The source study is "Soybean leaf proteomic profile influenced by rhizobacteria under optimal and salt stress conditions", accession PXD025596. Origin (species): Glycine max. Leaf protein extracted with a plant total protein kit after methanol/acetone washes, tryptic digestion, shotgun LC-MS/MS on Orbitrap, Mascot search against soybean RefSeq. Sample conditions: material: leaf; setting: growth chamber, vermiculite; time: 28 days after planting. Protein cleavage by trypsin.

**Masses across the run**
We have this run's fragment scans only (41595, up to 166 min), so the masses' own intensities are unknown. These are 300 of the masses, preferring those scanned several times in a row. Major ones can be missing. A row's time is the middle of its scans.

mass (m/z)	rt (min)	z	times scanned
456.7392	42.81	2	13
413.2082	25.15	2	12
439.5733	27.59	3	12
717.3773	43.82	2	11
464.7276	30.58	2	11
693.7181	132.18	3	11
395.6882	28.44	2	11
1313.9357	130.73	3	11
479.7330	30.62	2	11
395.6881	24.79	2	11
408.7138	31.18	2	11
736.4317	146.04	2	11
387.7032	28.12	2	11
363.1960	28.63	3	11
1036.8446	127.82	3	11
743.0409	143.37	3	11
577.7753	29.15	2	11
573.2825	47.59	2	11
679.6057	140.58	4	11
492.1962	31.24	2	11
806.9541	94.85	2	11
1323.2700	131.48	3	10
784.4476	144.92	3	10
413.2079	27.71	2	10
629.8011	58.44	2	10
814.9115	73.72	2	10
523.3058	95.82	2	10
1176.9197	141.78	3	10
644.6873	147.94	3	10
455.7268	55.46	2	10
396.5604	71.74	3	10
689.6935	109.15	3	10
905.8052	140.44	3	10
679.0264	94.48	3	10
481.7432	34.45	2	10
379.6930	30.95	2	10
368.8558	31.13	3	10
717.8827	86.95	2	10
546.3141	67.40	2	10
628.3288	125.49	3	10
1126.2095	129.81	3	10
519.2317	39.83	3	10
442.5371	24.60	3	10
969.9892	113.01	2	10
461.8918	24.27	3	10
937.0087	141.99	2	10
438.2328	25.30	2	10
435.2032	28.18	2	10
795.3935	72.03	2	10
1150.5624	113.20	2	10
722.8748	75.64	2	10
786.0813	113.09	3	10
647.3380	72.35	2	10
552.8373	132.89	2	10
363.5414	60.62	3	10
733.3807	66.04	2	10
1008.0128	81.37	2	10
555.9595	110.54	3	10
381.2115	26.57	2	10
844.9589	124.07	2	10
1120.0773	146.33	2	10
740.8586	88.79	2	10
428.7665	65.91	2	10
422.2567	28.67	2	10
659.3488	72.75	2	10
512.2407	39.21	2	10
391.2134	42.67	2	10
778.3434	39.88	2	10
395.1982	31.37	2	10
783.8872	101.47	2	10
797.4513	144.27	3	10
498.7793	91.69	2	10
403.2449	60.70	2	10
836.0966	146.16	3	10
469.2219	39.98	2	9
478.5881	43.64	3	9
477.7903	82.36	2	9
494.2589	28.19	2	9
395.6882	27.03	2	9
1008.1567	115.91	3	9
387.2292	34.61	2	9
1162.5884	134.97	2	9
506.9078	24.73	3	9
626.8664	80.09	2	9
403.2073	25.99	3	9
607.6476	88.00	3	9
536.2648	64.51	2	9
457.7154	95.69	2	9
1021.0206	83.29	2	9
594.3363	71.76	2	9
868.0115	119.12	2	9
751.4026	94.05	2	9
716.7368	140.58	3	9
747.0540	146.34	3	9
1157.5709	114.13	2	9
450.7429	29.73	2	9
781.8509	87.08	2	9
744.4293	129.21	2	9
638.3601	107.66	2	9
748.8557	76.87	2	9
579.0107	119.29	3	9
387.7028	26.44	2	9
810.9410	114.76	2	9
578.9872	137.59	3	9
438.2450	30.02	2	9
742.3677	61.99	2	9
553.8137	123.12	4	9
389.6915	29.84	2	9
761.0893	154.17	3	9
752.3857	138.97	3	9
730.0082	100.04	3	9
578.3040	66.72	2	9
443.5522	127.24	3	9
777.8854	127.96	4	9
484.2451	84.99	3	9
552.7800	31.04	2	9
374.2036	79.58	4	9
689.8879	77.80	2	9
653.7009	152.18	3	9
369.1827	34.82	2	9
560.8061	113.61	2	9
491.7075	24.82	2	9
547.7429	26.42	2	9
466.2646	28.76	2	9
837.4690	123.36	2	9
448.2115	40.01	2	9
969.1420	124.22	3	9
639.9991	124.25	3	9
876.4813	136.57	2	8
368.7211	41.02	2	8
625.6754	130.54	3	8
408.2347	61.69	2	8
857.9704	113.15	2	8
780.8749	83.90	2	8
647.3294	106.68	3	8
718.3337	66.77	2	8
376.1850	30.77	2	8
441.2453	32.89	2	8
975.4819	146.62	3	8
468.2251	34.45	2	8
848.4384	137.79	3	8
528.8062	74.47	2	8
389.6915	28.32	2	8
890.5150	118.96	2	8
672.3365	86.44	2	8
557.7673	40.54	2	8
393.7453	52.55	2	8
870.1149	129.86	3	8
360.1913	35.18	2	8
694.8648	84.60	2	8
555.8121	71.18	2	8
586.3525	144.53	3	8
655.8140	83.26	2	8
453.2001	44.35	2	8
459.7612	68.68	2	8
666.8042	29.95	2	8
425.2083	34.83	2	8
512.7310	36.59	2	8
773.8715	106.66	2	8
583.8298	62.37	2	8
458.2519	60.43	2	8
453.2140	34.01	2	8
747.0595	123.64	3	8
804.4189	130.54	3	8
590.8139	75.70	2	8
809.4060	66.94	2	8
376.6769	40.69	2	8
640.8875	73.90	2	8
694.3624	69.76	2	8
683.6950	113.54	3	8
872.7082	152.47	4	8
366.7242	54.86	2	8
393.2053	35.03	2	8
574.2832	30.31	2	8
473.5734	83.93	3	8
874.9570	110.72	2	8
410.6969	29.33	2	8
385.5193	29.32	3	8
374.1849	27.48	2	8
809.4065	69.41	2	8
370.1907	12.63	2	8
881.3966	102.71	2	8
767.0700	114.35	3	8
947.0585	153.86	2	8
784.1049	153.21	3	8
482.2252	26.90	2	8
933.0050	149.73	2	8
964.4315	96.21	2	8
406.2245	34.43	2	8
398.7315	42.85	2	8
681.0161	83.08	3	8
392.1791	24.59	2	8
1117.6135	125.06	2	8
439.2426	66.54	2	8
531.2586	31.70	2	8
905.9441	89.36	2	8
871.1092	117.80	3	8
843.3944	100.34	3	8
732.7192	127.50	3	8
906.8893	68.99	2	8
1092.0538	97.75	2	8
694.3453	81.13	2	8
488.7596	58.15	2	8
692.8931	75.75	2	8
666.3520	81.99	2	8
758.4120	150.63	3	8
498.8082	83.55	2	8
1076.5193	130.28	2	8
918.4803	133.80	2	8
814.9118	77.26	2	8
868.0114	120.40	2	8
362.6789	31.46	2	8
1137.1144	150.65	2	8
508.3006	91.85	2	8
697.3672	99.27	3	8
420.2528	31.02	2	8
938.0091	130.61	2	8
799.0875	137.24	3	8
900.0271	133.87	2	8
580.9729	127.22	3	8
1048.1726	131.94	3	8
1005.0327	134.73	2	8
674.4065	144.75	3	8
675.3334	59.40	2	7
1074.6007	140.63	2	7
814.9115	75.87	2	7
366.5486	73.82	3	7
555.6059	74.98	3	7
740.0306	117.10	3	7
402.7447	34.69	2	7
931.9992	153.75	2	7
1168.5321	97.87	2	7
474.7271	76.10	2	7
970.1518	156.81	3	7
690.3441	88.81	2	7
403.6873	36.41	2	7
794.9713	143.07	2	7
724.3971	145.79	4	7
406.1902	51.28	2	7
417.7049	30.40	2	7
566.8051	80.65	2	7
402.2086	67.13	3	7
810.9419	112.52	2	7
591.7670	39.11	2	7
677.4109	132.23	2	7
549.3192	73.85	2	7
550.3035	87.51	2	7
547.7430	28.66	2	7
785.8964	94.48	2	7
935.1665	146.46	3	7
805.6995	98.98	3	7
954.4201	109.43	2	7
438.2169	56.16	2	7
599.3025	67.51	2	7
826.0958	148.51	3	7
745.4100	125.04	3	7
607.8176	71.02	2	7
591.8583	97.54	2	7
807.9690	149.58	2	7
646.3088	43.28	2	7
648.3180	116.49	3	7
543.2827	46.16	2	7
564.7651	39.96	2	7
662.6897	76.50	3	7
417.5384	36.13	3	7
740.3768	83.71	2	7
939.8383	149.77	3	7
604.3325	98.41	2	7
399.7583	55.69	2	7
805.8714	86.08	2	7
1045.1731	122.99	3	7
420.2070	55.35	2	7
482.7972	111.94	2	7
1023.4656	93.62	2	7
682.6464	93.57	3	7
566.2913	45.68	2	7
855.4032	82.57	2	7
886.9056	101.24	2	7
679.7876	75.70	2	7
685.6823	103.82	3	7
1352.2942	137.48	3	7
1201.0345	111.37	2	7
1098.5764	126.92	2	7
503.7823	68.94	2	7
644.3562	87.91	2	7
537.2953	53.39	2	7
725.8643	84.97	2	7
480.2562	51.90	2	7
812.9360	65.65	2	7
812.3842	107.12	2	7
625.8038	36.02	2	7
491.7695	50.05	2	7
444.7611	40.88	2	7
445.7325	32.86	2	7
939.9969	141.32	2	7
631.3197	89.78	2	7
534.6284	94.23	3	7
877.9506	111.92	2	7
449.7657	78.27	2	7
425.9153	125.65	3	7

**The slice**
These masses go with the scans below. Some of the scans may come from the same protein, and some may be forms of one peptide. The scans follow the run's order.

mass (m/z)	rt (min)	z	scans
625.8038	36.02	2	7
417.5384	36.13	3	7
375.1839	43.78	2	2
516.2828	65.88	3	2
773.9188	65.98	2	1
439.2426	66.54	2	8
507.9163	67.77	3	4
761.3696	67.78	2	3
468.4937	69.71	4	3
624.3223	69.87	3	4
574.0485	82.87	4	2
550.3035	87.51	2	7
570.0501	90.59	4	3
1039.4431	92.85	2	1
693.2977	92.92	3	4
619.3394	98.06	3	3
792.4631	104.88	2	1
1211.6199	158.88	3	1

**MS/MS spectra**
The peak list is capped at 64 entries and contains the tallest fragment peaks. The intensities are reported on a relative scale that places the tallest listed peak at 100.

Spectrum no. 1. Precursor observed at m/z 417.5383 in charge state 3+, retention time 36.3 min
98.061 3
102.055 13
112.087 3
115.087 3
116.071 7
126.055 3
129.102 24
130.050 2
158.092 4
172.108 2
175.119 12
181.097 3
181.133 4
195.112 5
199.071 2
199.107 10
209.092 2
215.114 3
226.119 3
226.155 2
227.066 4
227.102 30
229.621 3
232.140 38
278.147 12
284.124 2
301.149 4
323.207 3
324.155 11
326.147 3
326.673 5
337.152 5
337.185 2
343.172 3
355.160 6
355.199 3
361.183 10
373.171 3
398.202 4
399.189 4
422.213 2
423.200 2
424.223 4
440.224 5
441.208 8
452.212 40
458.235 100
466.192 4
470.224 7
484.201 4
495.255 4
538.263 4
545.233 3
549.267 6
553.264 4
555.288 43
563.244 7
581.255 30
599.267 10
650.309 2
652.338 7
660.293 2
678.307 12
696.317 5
Putative peptide: EDKPEPPPEGR [0.99]
Peaks accounted for: y4 = 458.24, y5 = 555.29, b4-H2O = 452.21, y2 = 232.14, b4-NH3++ = 227.10, b5-H2O = 581.26, a1 = 102.06, y1 = 175.12, y5++ = 278.15, b6-H2O = 678.31, int(PEP) = 324.16, y3 = 361.18, b5 = 599.27, y4-NH3 = 441.21, y6 = 652.34, b4 = 470.22, b3-H2O = 355.16, int(PP) = 195.11, y4-H2O = 440.22, b6 = 696.32, y6++ = 326.67, y9-NH3++ = 495.26, y1-NH3 = 158.09, y5-NH3 = 538.26, b2-H2O = 227.07, b3 = 373.17, y2-NH3 = 215.11, y4++ = 229.62, int(KPE) = 355.20, y3-H2O = 343.17, immonium R-NH3 = 112.09, y3++ = 181.10, int(KP) = 226.16, int(PEG) = 284.12, int(KPE-H2O) = 337.19

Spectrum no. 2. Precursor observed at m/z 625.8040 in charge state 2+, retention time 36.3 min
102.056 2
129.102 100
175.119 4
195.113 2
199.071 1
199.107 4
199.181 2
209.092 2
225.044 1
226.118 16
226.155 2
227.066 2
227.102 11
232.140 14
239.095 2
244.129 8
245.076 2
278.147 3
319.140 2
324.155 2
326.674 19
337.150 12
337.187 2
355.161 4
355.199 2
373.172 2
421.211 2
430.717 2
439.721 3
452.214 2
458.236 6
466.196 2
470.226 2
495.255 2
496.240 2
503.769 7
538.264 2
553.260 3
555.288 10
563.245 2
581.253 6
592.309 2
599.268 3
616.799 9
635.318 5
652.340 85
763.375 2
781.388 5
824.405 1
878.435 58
Same neutral mass as scan 1, at another charge and at about the same time. Shared peaks include scan 1's b5, y1, y2, y4, y5, y5++, y6 and y6++.
Putative peptide: EDKPEPPPEGR [0.99]
Peaks accounted for: y6 = 652.34, y8 = 878.44, y6++ = 326.67, y2 = 232.14, int(PE) = 227.10, y5 = 555.29, precursor-H2O++ = 616.80, int(DK) = 244.13, y9++ = 503.77, b5-H2O = 581.25, y4 = 458.24, y7 = 781.39, y6-NH3 = 635.32, int(PE-CO) = 199.11, y1 = 175.12, b3-H2O = 355.16, b5 = 599.27, y8++ = 439.72, y5++ = 278.15, int(PEP) = 324.16, b4 = 470.23, b4-H2O = 452.21, b2-H2O = 227.07, b3 = 373.17, y9-NH3++ = 495.26, int(KPE-H2O) = 337.19, int(KPE) = 355.20, y8-H2O++ = 430.72, b2 = 245.08, int(PE-H2O) = 209.09, int(KP) = 226.16, a1 = 102.06, y7-H2O = 763.38, y5-NH3 = 538.26, int(PP) = 195.11, int(PEPP) = 421.21

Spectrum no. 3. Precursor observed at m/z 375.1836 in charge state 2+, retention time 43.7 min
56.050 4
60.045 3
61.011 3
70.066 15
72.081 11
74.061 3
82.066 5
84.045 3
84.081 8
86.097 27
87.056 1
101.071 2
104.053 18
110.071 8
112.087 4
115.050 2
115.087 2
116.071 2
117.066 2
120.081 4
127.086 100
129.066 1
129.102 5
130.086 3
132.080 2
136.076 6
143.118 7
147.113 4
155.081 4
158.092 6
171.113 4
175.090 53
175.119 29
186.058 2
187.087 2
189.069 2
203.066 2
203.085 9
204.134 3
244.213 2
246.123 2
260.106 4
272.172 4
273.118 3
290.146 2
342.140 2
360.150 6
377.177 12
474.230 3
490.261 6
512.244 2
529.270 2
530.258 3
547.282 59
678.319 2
Putative peptide: AMGLSDR [0.99]
Peaks accounted for: y5 = 547.28, a2 = 175.09, y1 = 175.12, immonium L/I = 86.10, immonium M = 104.05, y3 = 377.18, b2 = 203.09, int(GL-CO) = 143.12, y4 = 490.26, y1-NH3 = 158.09, y3-NH3 = 360.15, immonium R-NH3 = 112.09, b3 = 260.11, int(GL) = 171.11, immonium S = 60.05, y2-NH3 = 273.12, y5-NH3 = 530.26, int(SD) = 203.07, int(MG) = 189.07, y6 = 678.32, y2 = 290.15, y5-H2O = 529.27

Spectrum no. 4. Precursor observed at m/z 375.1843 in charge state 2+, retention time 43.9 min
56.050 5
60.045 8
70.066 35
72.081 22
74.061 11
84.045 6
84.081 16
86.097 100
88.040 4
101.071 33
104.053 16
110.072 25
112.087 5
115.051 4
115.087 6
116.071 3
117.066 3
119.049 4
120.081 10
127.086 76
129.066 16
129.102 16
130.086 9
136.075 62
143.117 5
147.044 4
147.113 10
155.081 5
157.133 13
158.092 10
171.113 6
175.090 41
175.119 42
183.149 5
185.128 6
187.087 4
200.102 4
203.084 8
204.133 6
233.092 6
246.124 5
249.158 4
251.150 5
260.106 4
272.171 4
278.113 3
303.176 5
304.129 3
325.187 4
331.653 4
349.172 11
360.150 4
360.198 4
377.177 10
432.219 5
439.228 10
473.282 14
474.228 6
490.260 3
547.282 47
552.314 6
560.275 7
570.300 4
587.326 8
Same precursor as scan 3 and at about the same time. Shared peaks include that scan's b2, b3, y1, y3, y4 and y5.
Putative peptide: AMGLSDR [0.90]
Peaks accounted for: immonium L/I = 86.10, y5 = 547.28, y1 = 175.12, a2 = 175.09, immonium M = 104.05, y3 = 377.18, y1-NH3 = 158.09, immonium S = 60.05, b2 = 203.08, immonium R-NH3 = 112.09, y3-NH3 = 360.15, b3 = 260.11, immonium D = 88.04, y4 = 490.26

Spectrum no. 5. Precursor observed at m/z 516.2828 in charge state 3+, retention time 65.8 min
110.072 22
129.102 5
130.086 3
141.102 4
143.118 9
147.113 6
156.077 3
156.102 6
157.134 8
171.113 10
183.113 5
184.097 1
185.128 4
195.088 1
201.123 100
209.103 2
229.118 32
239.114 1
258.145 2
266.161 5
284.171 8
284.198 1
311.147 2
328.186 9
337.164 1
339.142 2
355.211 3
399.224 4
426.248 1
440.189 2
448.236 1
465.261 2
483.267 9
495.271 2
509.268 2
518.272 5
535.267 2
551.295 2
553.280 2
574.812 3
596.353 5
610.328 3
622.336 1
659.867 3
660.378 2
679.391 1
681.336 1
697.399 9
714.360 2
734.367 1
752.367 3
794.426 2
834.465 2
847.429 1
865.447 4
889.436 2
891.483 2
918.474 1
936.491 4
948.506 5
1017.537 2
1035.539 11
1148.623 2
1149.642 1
Putative peptide: DIVALSGGHTIGAAHK [0.99]
Peaks accounted for: a2 = 201.12, b2 = 229.12, immonium H = 110.07, y11 = 1035.54, int(VA) = 171.11, b3 = 328.19, y7 = 697.40, y5 = 483.27, int(VA-CO) = 143.12, int(AL-CO) = 157.13, y2 = 284.17, y1 = 147.11, y10 = 948.51, y1-H2O = 129.10, y2-H2O = 266.16, y6 = 596.35, y11++ = 518.27, int(AL) = 185.13, b4 = 399.22, y1-NH3 = 130.09, y13++ = 610.33, y3 = 355.21, y14++ = 659.87, y12++ = 574.81, y8 = 834.47, int(SGGH) = 339.14, int(LSG) = 258.15, y11-H2O = 1017.54, y9 = 891.48, int(AH) = 209.10, y11-H2O++ = 509.27, y12 = 1148.62, int(HT) = 239.11, int(IVA) = 284.20, int(GH) = 195.09, y7-H2O = 679.39, int(GAAH) = 337.16, y4 = 426.25

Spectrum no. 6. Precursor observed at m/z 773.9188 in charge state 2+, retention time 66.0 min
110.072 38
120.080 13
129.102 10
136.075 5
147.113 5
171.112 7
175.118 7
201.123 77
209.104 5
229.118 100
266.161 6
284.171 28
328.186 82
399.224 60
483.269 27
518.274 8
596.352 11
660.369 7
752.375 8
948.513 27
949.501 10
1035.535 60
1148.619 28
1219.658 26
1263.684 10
The same neutral mass as scan 5, at another charge and at about the same time. Recurring here: scan 5's b4, y1, y2, y5, y6, y11, y11++ and y12.
Putative peptide: DIVALSGGHTIGAAHK [0.99]
Peaks accounted for: b2 = 229.12, b3 = 328.19, a2 = 201.12, b4 = 399.22, y11 = 1035.54, immonium H = 110.07, y2 = 284.17, y12 = 1148.62, y5 = 483.27, y13 = 1219.66, y6 = 596.35, y1-H2O = 129.10, y11++ = 518.27, int(VA) = 171.11, y2-H2O = 266.16, int(AH) = 209.10, y1 = 147.11

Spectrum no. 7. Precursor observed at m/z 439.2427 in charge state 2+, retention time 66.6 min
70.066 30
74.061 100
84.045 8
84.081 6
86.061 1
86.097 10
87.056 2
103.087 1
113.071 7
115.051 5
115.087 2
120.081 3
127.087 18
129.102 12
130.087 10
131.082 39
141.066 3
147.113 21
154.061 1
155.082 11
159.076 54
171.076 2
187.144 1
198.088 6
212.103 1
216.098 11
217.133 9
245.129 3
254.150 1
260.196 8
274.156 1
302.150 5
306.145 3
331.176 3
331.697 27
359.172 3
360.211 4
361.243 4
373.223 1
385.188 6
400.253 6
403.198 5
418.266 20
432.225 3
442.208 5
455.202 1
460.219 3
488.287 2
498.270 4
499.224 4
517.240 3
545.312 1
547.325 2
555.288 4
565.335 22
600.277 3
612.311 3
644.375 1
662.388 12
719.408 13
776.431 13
Putative peptide: TGGPFGTIK [0.99]
Peaks accounted for: a1 = 74.06, b2 = 159.08, a2 = 131.08, immonium P = 70.07, y6++ = 331.70, y5 = 565.34, y1 = 147.11, y4 = 418.27, int(GP-CO) = 127.09, y7 = 719.41, y8 = 776.43, y6 = 662.39, y1-H2O = 129.10, b3 = 216.10, int(GP) = 155.08, immonium L/I = 86.10, y1-NH3 = 130.09, int(PF-CO) = 217.13, y2 = 260.20, b3-H2O = 198.09, y4-H2O = 400.25, immonium K-NH3 = 84.08, int(PFGT) = 403.20, int(GPF) = 302.15, int(GG) = 115.05, b5-H2O = 442.21, y7++ = 360.21, b6-H2O = 499.22, y3 = 361.24, immonium F = 120.08, int(GGPF) = 359.17, b6 = 517.24, b5 = 460.22, int(PF) = 245.13, int(FGT) = 306.15, a5 = 432.23, b2-H2O = 141.07, b7-H2O = 600.28, int(GG-CO) = 87.06, y5-H2O = 547.33, int(GGP) = 212.10, y6-H2O = 644.38

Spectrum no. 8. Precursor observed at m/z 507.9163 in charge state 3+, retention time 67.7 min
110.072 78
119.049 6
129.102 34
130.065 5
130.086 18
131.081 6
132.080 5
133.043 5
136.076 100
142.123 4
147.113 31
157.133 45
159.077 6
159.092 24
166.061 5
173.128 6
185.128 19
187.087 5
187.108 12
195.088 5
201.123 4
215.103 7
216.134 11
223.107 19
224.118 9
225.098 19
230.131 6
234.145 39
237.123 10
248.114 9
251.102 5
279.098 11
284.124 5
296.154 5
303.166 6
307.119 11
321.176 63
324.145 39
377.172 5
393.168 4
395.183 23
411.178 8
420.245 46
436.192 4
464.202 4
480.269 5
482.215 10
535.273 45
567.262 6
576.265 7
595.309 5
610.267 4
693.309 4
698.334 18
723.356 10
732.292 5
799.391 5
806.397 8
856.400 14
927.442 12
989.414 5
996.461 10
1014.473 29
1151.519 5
Putative peptide: LAWHSAGTYDVSSK [0.99]
Peaks accounted for: immonium Y = 136.08, immonium H = 110.07, y3 = 321.18, y4 = 420.25, y5 = 535.27, a2 = 157.13, int(WH) = 324.15, y2 = 234.15, y1-H2O = 129.10, y1 = 147.11, y10 = 1014.47, immonium W = 159.09, int(AWH) = 395.18, int(HS) = 225.10, b2 = 185.13, y1-NH3 = 130.09, y6 = 698.33, y8 = 856.40, int(VS) = 187.11, y9 = 927.44, int(YD) = 279.10, y2-H2O = 216.13, b7 = 723.36, int(AWHS) = 482.22, y10-H2O = 996.46, b8-H2O = 806.40, int(WHS) = 411.18, int(DV) = 215.10, y11++ = 576.27, y11-H2O++ = 567.26, y3-H2O = 303.17, int(SA-CO) = 131.08, int(SA) = 159.08, int(YD-CO) = 251.10, int(WHS-H2O) = 393.17

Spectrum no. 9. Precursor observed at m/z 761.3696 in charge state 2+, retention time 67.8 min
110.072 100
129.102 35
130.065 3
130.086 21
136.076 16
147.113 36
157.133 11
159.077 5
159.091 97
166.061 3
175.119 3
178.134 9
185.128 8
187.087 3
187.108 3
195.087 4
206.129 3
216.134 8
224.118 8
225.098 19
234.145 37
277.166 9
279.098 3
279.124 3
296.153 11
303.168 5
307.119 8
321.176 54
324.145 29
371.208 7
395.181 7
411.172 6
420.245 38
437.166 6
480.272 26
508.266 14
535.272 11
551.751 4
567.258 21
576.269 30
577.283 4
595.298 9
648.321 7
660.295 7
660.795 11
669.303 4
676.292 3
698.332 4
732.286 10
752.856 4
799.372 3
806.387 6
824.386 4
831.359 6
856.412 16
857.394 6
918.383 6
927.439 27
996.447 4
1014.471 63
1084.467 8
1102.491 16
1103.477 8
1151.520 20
The same neutral mass as scan 8, in a different charge state and at about the same time. Shared peaks include that scan's y2, y3, y4, y5, y6, y9, y10 and y11++.
Putative peptide: LAWHSAGTYDVSSK [0.99]
Peaks accounted for: immonium H = 110.07, immonium W = 159.09, y10 = 1014.47, y3 = 321.18, y4 = 420.25, y2 = 234.15, y1 = 147.11, y1-H2O = 129.10, y11++ = 576.27, int(WH) = 324.15, y9 = 927.44, a4 = 480.27, y11-H2O++ = 567.26, y1-NH3 = 130.09, y11 = 1151.52, int(HS) = 225.10, immonium Y = 136.08, b10 = 1102.49, b4 = 508.27, int(WH-CO) = 296.15, y12-NH3++ = 660.80, y5 = 535.27, a2 = 157.13, b5 = 595.30, y2-H2O = 216.13, b2 = 185.13, int(AWH) = 395.18, b6-H2O = 648.32, b3 = 371.21, b8-H2O = 806.39, int(GTYD) = 437.17, y3-H2O = 303.17, int(SA) = 159.08, y6 = 698.33, precursor-NH3++ = 752.86, b5-H2O = 577.28, b10++ = 551.75, y12++ = 669.30, int(VS) = 187.11, int(YD) = 279.10

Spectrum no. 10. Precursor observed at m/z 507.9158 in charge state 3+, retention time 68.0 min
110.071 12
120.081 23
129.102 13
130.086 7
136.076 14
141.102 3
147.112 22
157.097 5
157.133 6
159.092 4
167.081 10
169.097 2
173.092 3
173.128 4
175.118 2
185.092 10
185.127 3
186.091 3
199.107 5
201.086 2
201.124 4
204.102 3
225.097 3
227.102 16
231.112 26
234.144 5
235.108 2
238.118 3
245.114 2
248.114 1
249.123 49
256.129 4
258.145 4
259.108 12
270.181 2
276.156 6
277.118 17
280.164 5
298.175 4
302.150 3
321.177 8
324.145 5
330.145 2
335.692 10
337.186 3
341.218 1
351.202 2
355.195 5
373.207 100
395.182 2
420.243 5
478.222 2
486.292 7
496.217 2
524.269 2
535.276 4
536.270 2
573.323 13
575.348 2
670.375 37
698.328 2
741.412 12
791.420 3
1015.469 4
The same neutral mass as scan 9, in a different charge state and at about the same time. Recurring here: that scan's b2, y1, y2, y3, y4, y5 and y6.
Putative peptide: LAWHSAGTYDVSSK [0.99]
Peaks accounted for: y1 = 147.11, immonium Y = 136.08, y1-H2O = 129.10, immonium H = 110.07, y3 = 321.18, y1-NH3 = 130.09, a2 = 157.13, y4 = 420.24, y2 = 234.14, immonium W = 159.09, y5 = 535.28, b2 = 185.13, y6 = 698.33

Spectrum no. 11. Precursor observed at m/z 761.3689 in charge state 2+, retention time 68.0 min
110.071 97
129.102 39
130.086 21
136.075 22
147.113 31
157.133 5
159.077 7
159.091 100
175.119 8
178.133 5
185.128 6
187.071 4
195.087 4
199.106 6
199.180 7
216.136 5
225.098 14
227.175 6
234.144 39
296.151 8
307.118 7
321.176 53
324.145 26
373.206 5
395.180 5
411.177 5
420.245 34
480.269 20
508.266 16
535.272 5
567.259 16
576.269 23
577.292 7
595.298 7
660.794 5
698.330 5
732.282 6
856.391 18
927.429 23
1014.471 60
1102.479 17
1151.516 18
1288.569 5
Same precursor as scan 9 and at about the same time. Shared peaks include that scan's y1, y2, y3, y4, y5, y6, y10 and y11++.
Putative peptide: LAWHSAGTYDVSSK [0.99]
Peaks accounted for: immonium W = 159.09, immonium H = 110.07, y10 = 1014.47, y3 = 321.18, y1-H2O = 129.10, y2 = 234.14, y4 = 420.25, y1 = 147.11, int(WH) = 324.15, y11++ = 576.27, immonium Y = 136.08, y1-NH3 = 130.09, a4 = 480.27, b4 = 508.27, y11-H2O++ = 567.26, int(HS) = 225.10, int(WH-CO) = 296.15, int(SA) = 159.08, b5 = 595.30, b5-H2O = 577.29, b2 = 185.13, a2 = 157.13, y6 = 698.33, int(WHS) = 411.18, y5 = 535.27, y12-NH3++ = 660.79, int(AWH) = 395.18, y2-H2O = 216.14

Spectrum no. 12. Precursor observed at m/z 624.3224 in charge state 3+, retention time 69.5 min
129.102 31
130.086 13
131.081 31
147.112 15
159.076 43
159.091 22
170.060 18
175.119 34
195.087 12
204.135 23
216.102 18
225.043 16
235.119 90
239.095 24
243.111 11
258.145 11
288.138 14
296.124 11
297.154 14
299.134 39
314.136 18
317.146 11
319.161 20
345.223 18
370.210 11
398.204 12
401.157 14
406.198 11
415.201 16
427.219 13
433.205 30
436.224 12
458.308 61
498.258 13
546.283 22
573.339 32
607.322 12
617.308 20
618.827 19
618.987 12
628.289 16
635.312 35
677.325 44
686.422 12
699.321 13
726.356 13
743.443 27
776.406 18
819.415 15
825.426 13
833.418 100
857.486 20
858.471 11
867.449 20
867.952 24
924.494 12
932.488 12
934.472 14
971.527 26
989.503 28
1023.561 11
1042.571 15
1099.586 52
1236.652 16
Putative peptide: HPSELAHGANNGLDIAVR [0.99]
Peaks accounted for: b2 = 235.12, y4 = 458.31, y11 = 1099.59, b6 = 635.31, y1 = 175.12, y5 = 573.34, y7 = 743.44, y9 = 971.53, y17++ isotope = 867.95, y16+++ = 546.28, b6-H2O = 617.31, y8 = 857.49, y17++ = 867.45, y12++ = 618.83, y3 = 345.22, int(PSE) = 314.14, y12 = 1236.65, b8++ = 415.20, y10 = 1042.57, int(PSEL) = 427.22, int(PSELA) = 498.26, a6 = 607.32, y6 = 686.42, b8-H2O++ = 406.20, int(PSE-H2O) = 296.12, int(GAN) = 243.11

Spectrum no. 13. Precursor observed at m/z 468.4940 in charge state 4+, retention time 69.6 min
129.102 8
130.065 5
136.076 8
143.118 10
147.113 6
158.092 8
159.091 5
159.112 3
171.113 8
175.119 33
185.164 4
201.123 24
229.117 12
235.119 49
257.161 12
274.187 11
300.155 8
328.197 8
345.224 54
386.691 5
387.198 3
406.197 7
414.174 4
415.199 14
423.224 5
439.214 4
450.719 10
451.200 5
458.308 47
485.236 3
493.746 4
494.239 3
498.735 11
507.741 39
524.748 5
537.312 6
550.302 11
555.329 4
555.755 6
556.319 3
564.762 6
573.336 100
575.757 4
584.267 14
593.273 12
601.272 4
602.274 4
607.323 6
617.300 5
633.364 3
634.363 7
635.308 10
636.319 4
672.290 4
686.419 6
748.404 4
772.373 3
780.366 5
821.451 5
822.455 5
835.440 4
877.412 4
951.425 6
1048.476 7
The same neutral mass as scan 12, in a different charge state and at about the same time. Shared peaks include that scan's b2, b8++, y1, y3, y4, y5 and y6.
Putative peptide: HPSELAHGANNGLDIAVR [0.99]
Peaks accounted for: y5 = 573.34, y3 = 345.22, b2 = 235.12, y4 = 458.31, b10++ = 507.74, y1 = 175.12, int(LD-CO) = 201.12, b8++ = 415.20, b12-H2O++ = 584.27, int(LD) = 229.12, b12++ = 593.27, y2-NH3 = 257.16, b10-H2O++ = 498.74, y2 = 274.19, y11++ = 550.30, b9++ = 450.72, int(GL-CO) = 143.12, y1-NH3 = 158.09, int(DIA) = 300.16, y3-NH3 = 328.20, int(GL) = 171.11, b8-H2O++ = 406.20, b11-H2O++ = 555.76, y6 = 686.42, b11++ = 564.76, b7++ = 386.69, b6-H2O = 617.30, y5-H2O = 555.33, b7 = 772.37

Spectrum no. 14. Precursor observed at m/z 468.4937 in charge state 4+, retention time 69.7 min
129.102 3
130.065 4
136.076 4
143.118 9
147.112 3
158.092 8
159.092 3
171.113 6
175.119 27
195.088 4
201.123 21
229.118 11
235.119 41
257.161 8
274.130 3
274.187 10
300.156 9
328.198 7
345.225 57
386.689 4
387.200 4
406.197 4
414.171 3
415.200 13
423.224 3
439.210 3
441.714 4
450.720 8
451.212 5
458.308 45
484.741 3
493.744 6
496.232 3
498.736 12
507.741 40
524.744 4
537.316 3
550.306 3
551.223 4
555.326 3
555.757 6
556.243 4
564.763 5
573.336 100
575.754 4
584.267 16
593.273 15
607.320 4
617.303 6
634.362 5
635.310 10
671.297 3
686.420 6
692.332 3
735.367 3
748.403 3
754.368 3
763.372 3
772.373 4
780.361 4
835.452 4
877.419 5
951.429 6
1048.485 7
Same neutral mass as scan 12, in a different charge state and at about the same time. The peaks in common include that scan's b2, b6, b8++, y1, y3, y4, y5 and y6.
Putative peptide: HPSELAHGANNGLDIAVR [0.99]
Peaks accounted for: y5 = 573.34, y3 = 345.23, y4 = 458.31, b2 = 235.12, b10++ = 507.74, y1 = 175.12, int(LD-CO) = 201.12, b12-H2O++ = 584.27, b12++ = 593.27, b8++ = 415.20, b10-H2O++ = 498.74, int(LD) = 229.12, b6 = 635.31, y2 = 274.19, int(GL-CO) = 143.12, int(DIA) = 300.16, y2-NH3 = 257.16, b9++ = 450.72, y1-NH3 = 158.09, y3-NH3 = 328.20, int(GL) = 171.11, y6 = 686.42, b11-H2O++ = 555.76, b6-H2O = 617.30, b11++ = 564.76, b8-H2O++ = 406.20, b7 = 772.37, b7++ = 386.69, int(HG) = 195.09, a6 = 607.32, b9-H2O++ = 441.71, b7-H2O = 754.37, y5-H2O = 555.33

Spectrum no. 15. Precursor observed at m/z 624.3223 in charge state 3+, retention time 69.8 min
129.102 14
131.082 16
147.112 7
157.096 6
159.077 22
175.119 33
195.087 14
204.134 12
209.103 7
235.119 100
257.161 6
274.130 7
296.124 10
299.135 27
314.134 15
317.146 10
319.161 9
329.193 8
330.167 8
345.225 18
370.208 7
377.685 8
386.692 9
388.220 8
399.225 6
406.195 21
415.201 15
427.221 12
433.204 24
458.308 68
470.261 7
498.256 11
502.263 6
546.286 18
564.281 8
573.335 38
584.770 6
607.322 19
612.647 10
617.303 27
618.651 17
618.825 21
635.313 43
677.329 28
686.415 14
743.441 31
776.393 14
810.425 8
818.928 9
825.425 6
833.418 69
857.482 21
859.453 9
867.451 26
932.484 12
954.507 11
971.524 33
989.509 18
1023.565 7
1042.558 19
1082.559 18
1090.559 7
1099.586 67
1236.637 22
Same precursor as scan 12 and at about the same time. The peaks in common include scan 12's y8, y9, y10, y11, y12, y12++, y16+++ and y17++.
Putative peptide: HPSELAHGANNGLDIAVR [0.99]
Peaks accounted for: b2 = 235.12, y4 = 458.31, y11 = 1099.59, b6 = 635.31, y5 = 573.34, y9 = 971.52, y1 = 175.12, y7 = 743.44, b6-H2O = 617.30, y17++ = 867.45, y12 = 1236.64, y12++ = 618.83, b8-H2O++ = 406.20, y8 = 857.48, y10 = 1042.56, a6 = 607.32, y16+++ = 546.29, y11-NH3 = 1082.56, y3 = 345.23, precursor-NH3+++ = 618.65, b8++ = 415.20, int(PSE) = 314.13, y6 = 686.42, int(HG) = 195.09, int(PSEL) = 427.22, int(PSELA) = 498.26, y9-NH3 = 954.51, int(PSE-H2O) = 296.12, b7++ = 386.69, y16++ = 818.93, b7-H2O++ = 377.69, int(SEL) = 330.17, b5 = 564.28, int(AH) = 209.10, int(GLDI) = 399.23, y2-NH3 = 257.16

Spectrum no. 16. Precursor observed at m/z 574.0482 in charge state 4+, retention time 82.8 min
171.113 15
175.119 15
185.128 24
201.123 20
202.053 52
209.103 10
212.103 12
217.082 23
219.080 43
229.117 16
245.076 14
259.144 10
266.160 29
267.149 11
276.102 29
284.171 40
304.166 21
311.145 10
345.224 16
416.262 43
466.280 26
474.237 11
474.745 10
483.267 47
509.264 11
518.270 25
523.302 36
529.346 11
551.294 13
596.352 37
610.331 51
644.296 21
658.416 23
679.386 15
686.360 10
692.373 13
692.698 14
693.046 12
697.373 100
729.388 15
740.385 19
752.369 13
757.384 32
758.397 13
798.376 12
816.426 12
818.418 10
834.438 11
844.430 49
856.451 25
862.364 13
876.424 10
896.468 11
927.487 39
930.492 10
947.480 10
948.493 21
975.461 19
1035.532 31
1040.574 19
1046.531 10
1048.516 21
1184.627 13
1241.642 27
Compared with scan 5, the neutral mass is about 746.34 Da heavier. Shared peaks include that scan's y2, y5, y6, y10, y11, y11++ and y13++. Moved by the same mass: scan 5's b2 to 975.46 (b9 here).
Putative peptide: AM(ox)GLSDRDIVALSGGHTIGAAHK [0.90]
Peaks accounted for: y13++ = 610.33, y5 = 483.27, b2 = 219.08, y2 = 284.17, y6 = 596.35, y11 = 1035.53, y2-H2O = 266.16, b3 = 276.10, y11++ = 518.27, y10 = 948.49, b9 = 975.46, y7-H2O = 679.39, b8 = 862.36, y21+++ = 692.37, b3-CH4SO = 212.10, b8-CH4SO = 798.38, y11-H2O++ = 509.26, y10-H2O = 930.49
Likely interfering peptide: VGFFSSGPPPR [z=2] - y1 = 175.12, b3 = 304.17, y4 = 466.28, y5 = 523.30, y8 = 844.43, b9 = 876.42, y10 = 1048.52

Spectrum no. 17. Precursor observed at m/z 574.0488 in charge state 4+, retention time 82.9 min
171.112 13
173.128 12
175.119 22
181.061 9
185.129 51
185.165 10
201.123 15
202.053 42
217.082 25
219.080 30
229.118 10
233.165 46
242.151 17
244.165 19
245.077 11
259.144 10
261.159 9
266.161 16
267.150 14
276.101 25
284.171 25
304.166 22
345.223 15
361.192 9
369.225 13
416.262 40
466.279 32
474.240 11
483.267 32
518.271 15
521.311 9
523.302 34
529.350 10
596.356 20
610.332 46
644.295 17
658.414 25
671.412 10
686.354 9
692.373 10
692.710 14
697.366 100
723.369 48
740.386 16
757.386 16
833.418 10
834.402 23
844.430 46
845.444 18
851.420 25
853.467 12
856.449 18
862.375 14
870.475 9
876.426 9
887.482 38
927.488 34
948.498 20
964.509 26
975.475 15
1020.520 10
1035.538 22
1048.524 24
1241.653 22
The same precursor as scan 16 and at about the same time. Shared peaks include scan 16's y2, y5, y6, y10, y11, y11++, y13++ and y21+++.
Putative peptide: AM(ox)GLSDRDIVALSGGHTIGAAHK [0.90]
Peaks accounted for: y13++ = 610.33, y5 = 483.27, b2 = 219.08, y2 = 284.17, b3 = 276.10, y11 = 1035.54, y6 = 596.36, y10 = 948.50, int(IGA) = 242.15, y2-H2O = 266.16, y11++ = 518.27, b9 = 975.48, y2-NH3 = 267.15, y21+++ isotope = 692.71, b8 = 862.38, y21+++ = 692.37
Likely interfering peptide: VGFFSSGPPPR [z=2] - y1 = 175.12, b3 = 304.17, y3 = 369.23, y4 = 466.28, y5 = 523.30, y7 = 697.37, y8 = 844.43, b9 = 876.43, y10 = 1048.52

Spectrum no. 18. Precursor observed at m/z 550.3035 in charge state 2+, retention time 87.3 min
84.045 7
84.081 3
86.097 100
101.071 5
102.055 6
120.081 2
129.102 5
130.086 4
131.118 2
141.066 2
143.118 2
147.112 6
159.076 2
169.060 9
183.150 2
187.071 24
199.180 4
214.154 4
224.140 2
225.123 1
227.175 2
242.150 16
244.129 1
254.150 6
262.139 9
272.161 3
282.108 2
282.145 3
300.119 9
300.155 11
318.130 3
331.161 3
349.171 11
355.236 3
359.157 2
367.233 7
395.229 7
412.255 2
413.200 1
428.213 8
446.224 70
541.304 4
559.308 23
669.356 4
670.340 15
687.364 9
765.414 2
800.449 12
Putative peptide: EGLLQLPSDK [0.99]
Peaks accounted for: immonium L/I = 86.10, y4 = 446.22, b2 = 187.07, y5 = 559.31, int(LQ) = 242.15, y6-NH3 = 670.34, y7 = 800.45, b3 = 300.16, y3 = 349.17, y6 = 687.36, y2 = 262.14, b2-H2O = 169.06, int(PSD) = 300.12, y4-H2O = 428.21, immonium E-H2O = 84.05, b4-H2O = 395.23, y1 = 147.11, a1 = 102.06, immonium Q = 101.07, y1-H2O = 129.10, y6-H2O = 669.36, int(LQ-CO) = 214.15, int(LL-CO) = 199.18, y1-NH3 = 130.09, immonium K-NH3 = 84.08, int(LLQ) = 355.24, b3-H2O = 282.15, y3-H2O = 331.16, a3 = 272.16, a2 = 159.08, int(PSD-H2O) = 282.11, int(GLLQ) = 412.26, int(LL) = 227.18, y2-H2O = 244.13, int(LPSD) = 413.20

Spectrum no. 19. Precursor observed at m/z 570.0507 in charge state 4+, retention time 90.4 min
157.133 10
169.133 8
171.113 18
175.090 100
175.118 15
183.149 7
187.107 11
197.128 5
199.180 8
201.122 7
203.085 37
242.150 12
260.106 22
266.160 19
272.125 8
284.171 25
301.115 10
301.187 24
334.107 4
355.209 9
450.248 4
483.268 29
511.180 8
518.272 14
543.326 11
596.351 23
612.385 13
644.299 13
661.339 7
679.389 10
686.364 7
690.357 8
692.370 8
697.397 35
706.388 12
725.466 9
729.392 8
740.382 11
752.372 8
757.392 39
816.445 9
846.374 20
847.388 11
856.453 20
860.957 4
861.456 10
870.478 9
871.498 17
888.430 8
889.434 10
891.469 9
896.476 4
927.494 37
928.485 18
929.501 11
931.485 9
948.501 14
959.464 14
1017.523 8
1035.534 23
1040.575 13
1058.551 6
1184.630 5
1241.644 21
Against scan 16, this peptide measures about 15.99 Da lighter. Shared peaks include that scan's y2, y5, y6, y10, y11, y11++ and y21+++. Moved by the same mass: scan 16's b2 to 203.09, b3 to 260.11, b8 to 846.37, b9 to 959.46.
Putative peptide: AMGLSDRDIVALSGGHTIGAAHK [0.99]
Peaks accounted for: a2 = 175.09, b2 = 203.09, y7 = 697.40, y5 = 483.27, y2 = 284.17, y11 = 1035.53, y6 = 596.35, b3 = 260.11, b8 = 846.37, y2-H2O = 266.16, int(GL) = 171.11, y11++ = 518.27, y10 = 948.50, b9 = 959.46, int(IGA) = 242.15, y7-H2O = 679.39, y8-H2O = 816.45, y3 = 355.21, y10-NH3 = 931.49, y9 = 891.47, y21+++ = 692.37, y11-H2O = 1017.52, int(LS) = 201.12

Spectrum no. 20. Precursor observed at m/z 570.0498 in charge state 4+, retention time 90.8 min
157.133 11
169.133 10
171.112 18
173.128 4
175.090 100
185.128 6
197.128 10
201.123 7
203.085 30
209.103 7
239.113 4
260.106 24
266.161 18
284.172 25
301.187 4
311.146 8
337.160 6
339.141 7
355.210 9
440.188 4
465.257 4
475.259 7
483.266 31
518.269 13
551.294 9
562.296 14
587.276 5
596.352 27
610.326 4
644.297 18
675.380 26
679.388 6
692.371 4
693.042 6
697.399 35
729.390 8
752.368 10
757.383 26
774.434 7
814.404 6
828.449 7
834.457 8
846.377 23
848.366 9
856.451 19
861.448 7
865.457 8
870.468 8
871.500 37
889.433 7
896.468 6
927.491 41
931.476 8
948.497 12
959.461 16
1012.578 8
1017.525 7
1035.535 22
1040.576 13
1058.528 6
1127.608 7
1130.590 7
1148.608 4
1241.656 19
Same precursor as scan 19 and at about the same time. Shared peaks include that scan's y3, y5, y6, y7, y10, y11, y11++ and y21+++.
Putative peptide: AMGLSDRDIVALSGGHTIGAAHK [0.99]
Peaks accounted for: a2 = 175.09, y7 = 697.40, y5 = 483.27, b2 = 203.09, y6 = 596.35, y2 = 284.17, b3 = 260.11, b8 = 846.38, y11 = 1035.54, int(GL) = 171.11, y2-H2O = 266.16, b9 = 959.46, y11++ = 518.27, y10 = 948.50, int(AL-CO) = 157.13, y3 = 355.21, y10-NH3 = 931.48, y8 = 834.46, int(LS) = 201.12, int(AH) = 209.10, y11-H2O = 1017.53, int(SGGH) = 339.14, y7-H2O = 679.39, int(GAAH) = 337.16, b10 = 1058.53, int(AL) = 185.13, y12 = 1148.61, int(HT) = 239.11, int(LS-CO) = 173.13, y13++ = 610.33, y21+++ = 692.37

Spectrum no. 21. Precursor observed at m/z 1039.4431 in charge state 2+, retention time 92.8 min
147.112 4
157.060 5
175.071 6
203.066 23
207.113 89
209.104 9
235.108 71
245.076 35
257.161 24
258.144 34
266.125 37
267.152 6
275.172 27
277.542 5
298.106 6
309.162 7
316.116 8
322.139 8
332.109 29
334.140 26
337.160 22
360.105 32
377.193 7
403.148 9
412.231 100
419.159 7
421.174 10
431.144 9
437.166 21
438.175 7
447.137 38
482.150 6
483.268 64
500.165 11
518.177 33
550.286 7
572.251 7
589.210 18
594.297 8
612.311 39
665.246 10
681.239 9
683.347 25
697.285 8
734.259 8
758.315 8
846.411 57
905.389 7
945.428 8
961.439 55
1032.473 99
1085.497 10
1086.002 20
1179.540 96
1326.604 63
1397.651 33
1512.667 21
Putative peptide: YASDEDAFFADYAEAHQK [0.99]
Peaks accounted for: y3 = 412.23, y9 = 1032.47, y10 = 1179.54, a2 = 207.11, b2 = 235.11, y4 = 483.27, y11 = 1326.60, y7 = 846.41, y8 = 961.44, y5 = 612.31, int(SDED) = 447.14, int(HQ) = 266.13, int(DE) = 245.08, y2-NH3 = 258.14, y12 = 1397.65, int(DED) = 360.11, int(SDE) = 332.11, y2 = 275.17, int(DAF) = 334.14, y6 = 683.35, y2-H2O = 257.16, int(SD) = 203.07, int(AHQ) = 337.16, y13 = 1512.67, b4 = 437.17, int(ADYA) = 421.17, int(DEDA) = 431.14, int(AH) = 209.10, int(ASDE) = 403.15, b6 = 681.24, b3 = 322.14, y5-H2O = 594.30, b7-H2O = 734.26, int(EDA) = 316.12, b4-H2O = 419.16, int(EDA-H2O) = 298.11, int(SD-CO) = 175.07, y1 = 147.11

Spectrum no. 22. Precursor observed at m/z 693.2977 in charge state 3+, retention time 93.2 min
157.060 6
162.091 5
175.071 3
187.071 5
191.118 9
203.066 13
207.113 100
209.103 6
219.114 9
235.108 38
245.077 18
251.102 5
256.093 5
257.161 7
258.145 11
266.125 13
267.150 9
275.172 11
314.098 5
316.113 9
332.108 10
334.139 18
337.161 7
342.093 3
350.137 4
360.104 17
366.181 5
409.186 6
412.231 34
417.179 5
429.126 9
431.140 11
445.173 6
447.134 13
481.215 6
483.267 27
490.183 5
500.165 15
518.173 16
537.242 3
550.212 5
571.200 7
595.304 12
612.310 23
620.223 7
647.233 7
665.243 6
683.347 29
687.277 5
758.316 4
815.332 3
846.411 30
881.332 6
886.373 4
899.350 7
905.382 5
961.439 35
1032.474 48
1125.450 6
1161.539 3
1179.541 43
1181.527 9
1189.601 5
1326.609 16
Same neutral mass as scan 21, in a different charge state and at about the same time. Shared peaks include scan 21's y4, y5, y6, y7, y8, y9, y10 and y11.
Putative peptide: YASDEDAFFADYAEAHQK [0.99]
Peaks accounted for: a2 = 207.11, y9 = 1032.47, y10 = 1179.54, b2 = 235.11, y8 = 961.44, y3 = 412.23, y7 = 846.41, y6 = 683.35, y4 = 483.27, y5 = 612.31, int(DE) = 245.08, int(DAF) = 334.14, int(DED) = 360.10, y11 = 1326.61, int(SDED) = 447.13, int(HQ) = 266.13, int(SD) = 203.07, y2 = 275.17, y2-NH3 = 258.15, int(DEDA) = 431.14, int(SDE) = 332.11, int(AF-CO) = 191.12, int(EDA) = 316.11, int(AF) = 219.11, y2-H2O = 257.16, int(AHQ) = 337.16, b8 = 899.35, b8-H2O = 881.33, int(AEAH) = 409.19, int(AH) = 209.10, int(SDE-H2O) = 314.10, int(AFF) = 366.18, int(DA) = 187.07, int(ADY) = 350.14, y10-H2O = 1161.54, int(DED-H2O) = 342.09, int(SD-CO) = 175.07

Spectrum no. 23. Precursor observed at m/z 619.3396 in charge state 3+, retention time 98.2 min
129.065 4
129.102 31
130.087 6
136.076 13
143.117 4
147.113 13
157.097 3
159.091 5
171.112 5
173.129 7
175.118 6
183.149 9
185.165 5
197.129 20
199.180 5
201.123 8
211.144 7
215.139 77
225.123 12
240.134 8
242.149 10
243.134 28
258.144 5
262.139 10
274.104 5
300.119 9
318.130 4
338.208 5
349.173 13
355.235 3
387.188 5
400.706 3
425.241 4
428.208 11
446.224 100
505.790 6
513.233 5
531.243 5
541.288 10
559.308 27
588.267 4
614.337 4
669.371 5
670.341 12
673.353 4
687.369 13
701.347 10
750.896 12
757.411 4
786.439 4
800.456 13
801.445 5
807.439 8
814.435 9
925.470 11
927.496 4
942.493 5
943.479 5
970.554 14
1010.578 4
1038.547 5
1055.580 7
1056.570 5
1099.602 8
Against scan 18, the neutral mass is about 756.40 Da heavier. Recurring here: scan 18's y1, y2, y3, y4, y5, y6 and y7. Moved by the same mass: that scan's b2 to 943.48 (b9 here), b3 to 1056.57 (b10 here).
Putative peptide: ELLSGEKEGLLQLPSDK [0.99]
Peaks accounted for: y4 = 446.22, a2 = 215.14, y1-H2O = 129.10, b2 = 243.13, y5 = 559.31, y9 = 970.55, y1 = 147.11, y3 = 349.17, y7 = 800.46, y6 = 687.37, b2-H2O = 225.12, y14++ = 750.90, y6-NH3 = 670.34, y4-H2O = 428.21, b9-H2O = 925.47, y2 = 262.14, int(LQ) = 242.15, int(LP-CO) = 183.15, int(PSD) = 300.12, int(LS) = 201.12, int(EK-H2O) = 240.13, y15++ = 807.44, y10 = 1099.60, int(LS-CO) = 173.13, int(LP) = 211.14, y1-NH3 = 130.09, b10-H2O = 1038.55, int(GL) = 171.11, int(SGE) = 274.10, b10 = 1056.57, b3-H2O = 338.21, int(EKE) = 387.19, b9 = 943.48, int(EK) = 258.14, b4-H2O = 425.24, int(GL-CO) = 143.12, b7 = 757.41, int(LLQ) = 355.24

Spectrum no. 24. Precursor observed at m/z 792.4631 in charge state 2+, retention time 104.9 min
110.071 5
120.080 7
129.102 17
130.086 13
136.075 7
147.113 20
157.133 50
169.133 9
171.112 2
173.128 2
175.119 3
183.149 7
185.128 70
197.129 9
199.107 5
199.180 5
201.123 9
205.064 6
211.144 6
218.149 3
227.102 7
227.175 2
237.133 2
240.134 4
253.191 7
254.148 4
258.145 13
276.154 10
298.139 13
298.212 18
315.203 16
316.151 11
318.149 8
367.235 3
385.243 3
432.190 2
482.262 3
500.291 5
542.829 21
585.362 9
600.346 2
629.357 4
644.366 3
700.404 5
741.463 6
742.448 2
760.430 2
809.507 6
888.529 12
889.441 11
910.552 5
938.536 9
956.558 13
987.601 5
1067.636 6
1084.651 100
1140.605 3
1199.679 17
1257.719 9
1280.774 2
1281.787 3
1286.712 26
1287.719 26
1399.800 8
Putative peptide: ALLSDPVFRPLVEK [0.99]
Peaks accounted for: y9 = 1084.65, b2 = 185.13, a2 = 157.13, y11 isotope = 1287.72, y11 = 1286.71, y9++ = 542.83, y1 = 147.11, b3 = 298.21, y1-H2O = 129.10, y10 = 1199.68, y1-NH3 = 130.09, y2-H2O = 258.15, int(LSD-H2O) = 298.14, y7 = 888.53, int(LSD) = 316.15, y2 = 276.15, int(LS) = 201.12, y5 = 585.36, int(PV) = 197.13, int(PV-CO) = 169.13, y12 = 1399.80, int(PL-CO) = 183.15, immonium F = 120.08, y9-NH3 = 1067.64, int(PL) = 211.14, y6 = 741.46, y12++ = 700.40, y8 = 987.60, int(LL-CO) = 199.18, b4 = 385.24, b4-H2O = 367.24, b5-H2O = 482.26, int(LS-CO) = 173.13, int(LL) = 227.18, y10++ = 600.35

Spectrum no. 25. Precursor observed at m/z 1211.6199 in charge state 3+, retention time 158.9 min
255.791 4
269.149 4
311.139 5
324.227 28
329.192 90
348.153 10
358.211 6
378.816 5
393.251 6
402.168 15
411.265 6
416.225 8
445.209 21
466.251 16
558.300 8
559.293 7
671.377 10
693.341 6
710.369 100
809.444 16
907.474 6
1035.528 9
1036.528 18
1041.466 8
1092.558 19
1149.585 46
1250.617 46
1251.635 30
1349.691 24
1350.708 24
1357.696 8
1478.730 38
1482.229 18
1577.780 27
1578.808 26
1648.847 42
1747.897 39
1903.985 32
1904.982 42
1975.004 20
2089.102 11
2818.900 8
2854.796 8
Putative peptide: AEFPILSYADFYQLAGVVAVEVTGGPEVPFHPGR [0.99]
Peaks accounted for: y6 = 710.37, y3 = 329.19, y12 = 1250.62, y11 = 1149.59, y19 isotope = 1904.98, y16 = 1648.85, y17 = 1747.90, y14 = 1478.73, y19 = 1903.99, int(PIL) = 324.23, y15 = 1577.78, y13 = 1349.69, b4 = 445.21, y20 = 1975.00, y10 = 1092.56, y4 = 466.25, y7 = 809.44, b3 = 348.15, b6 = 671.38, y9 = 1035.53, b5 = 558.30, int(FPI) = 358.21, y6-NH3 = 693.34, int(FY) = 311.14

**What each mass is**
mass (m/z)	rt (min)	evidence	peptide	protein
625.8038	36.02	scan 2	EDKPEPPPEGR	apx2
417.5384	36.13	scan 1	EDKPEPPPEGR	apx2
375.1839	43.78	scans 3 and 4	AMGLSDR	apx2
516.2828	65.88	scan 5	DIVALSGGHTIGAAHK	apx2
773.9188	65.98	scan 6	DIVALSGGHTIGAAHK	apx2
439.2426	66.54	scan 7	TGGPFGTIK	apx2
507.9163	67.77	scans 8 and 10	LAWHSAGTYDVSSK	apx2
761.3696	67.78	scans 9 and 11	LAWHSAGTYDVSSK	apx2
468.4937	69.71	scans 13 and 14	HPSELAHGANNGLDIAVR	apx2
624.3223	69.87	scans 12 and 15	HPSELAHGANNGLDIAVR	apx2
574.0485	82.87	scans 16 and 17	AM(ox)GLSDRDIVALSGGHTIGAAHK	apx2
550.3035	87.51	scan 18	EGLLQLPSDK	apx2
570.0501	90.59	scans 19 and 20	AMGLSDRDIVALSGGHTIGAAHK	apx2
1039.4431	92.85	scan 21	YASDEDAFFADYAEAHQK	apx2
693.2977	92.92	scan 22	YASDEDAFFADYAEAHQK	apx2
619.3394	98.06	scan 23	ELLSGEKEGLLQLPSDK	apx2
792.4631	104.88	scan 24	ALLSDPVFRPLVEK	apx2
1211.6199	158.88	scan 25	AEFPILSYADFYQLAGVVAVEVTGGPEVPFHPGR	apx2

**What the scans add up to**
- Scans 1, 2, 3, 4, 5, 6, 7, 8, 9, 10, 11, 12, 13, 14, 15, 16, 17, 18, 19, 20, 21, 22, 23, 24 and 25: 12 peptides of L-ascorbate peroxidase (apx2, Q76LA6). These scans cover residues 39-79, 86-130, 148-170 and 193-241 of its 250 residues.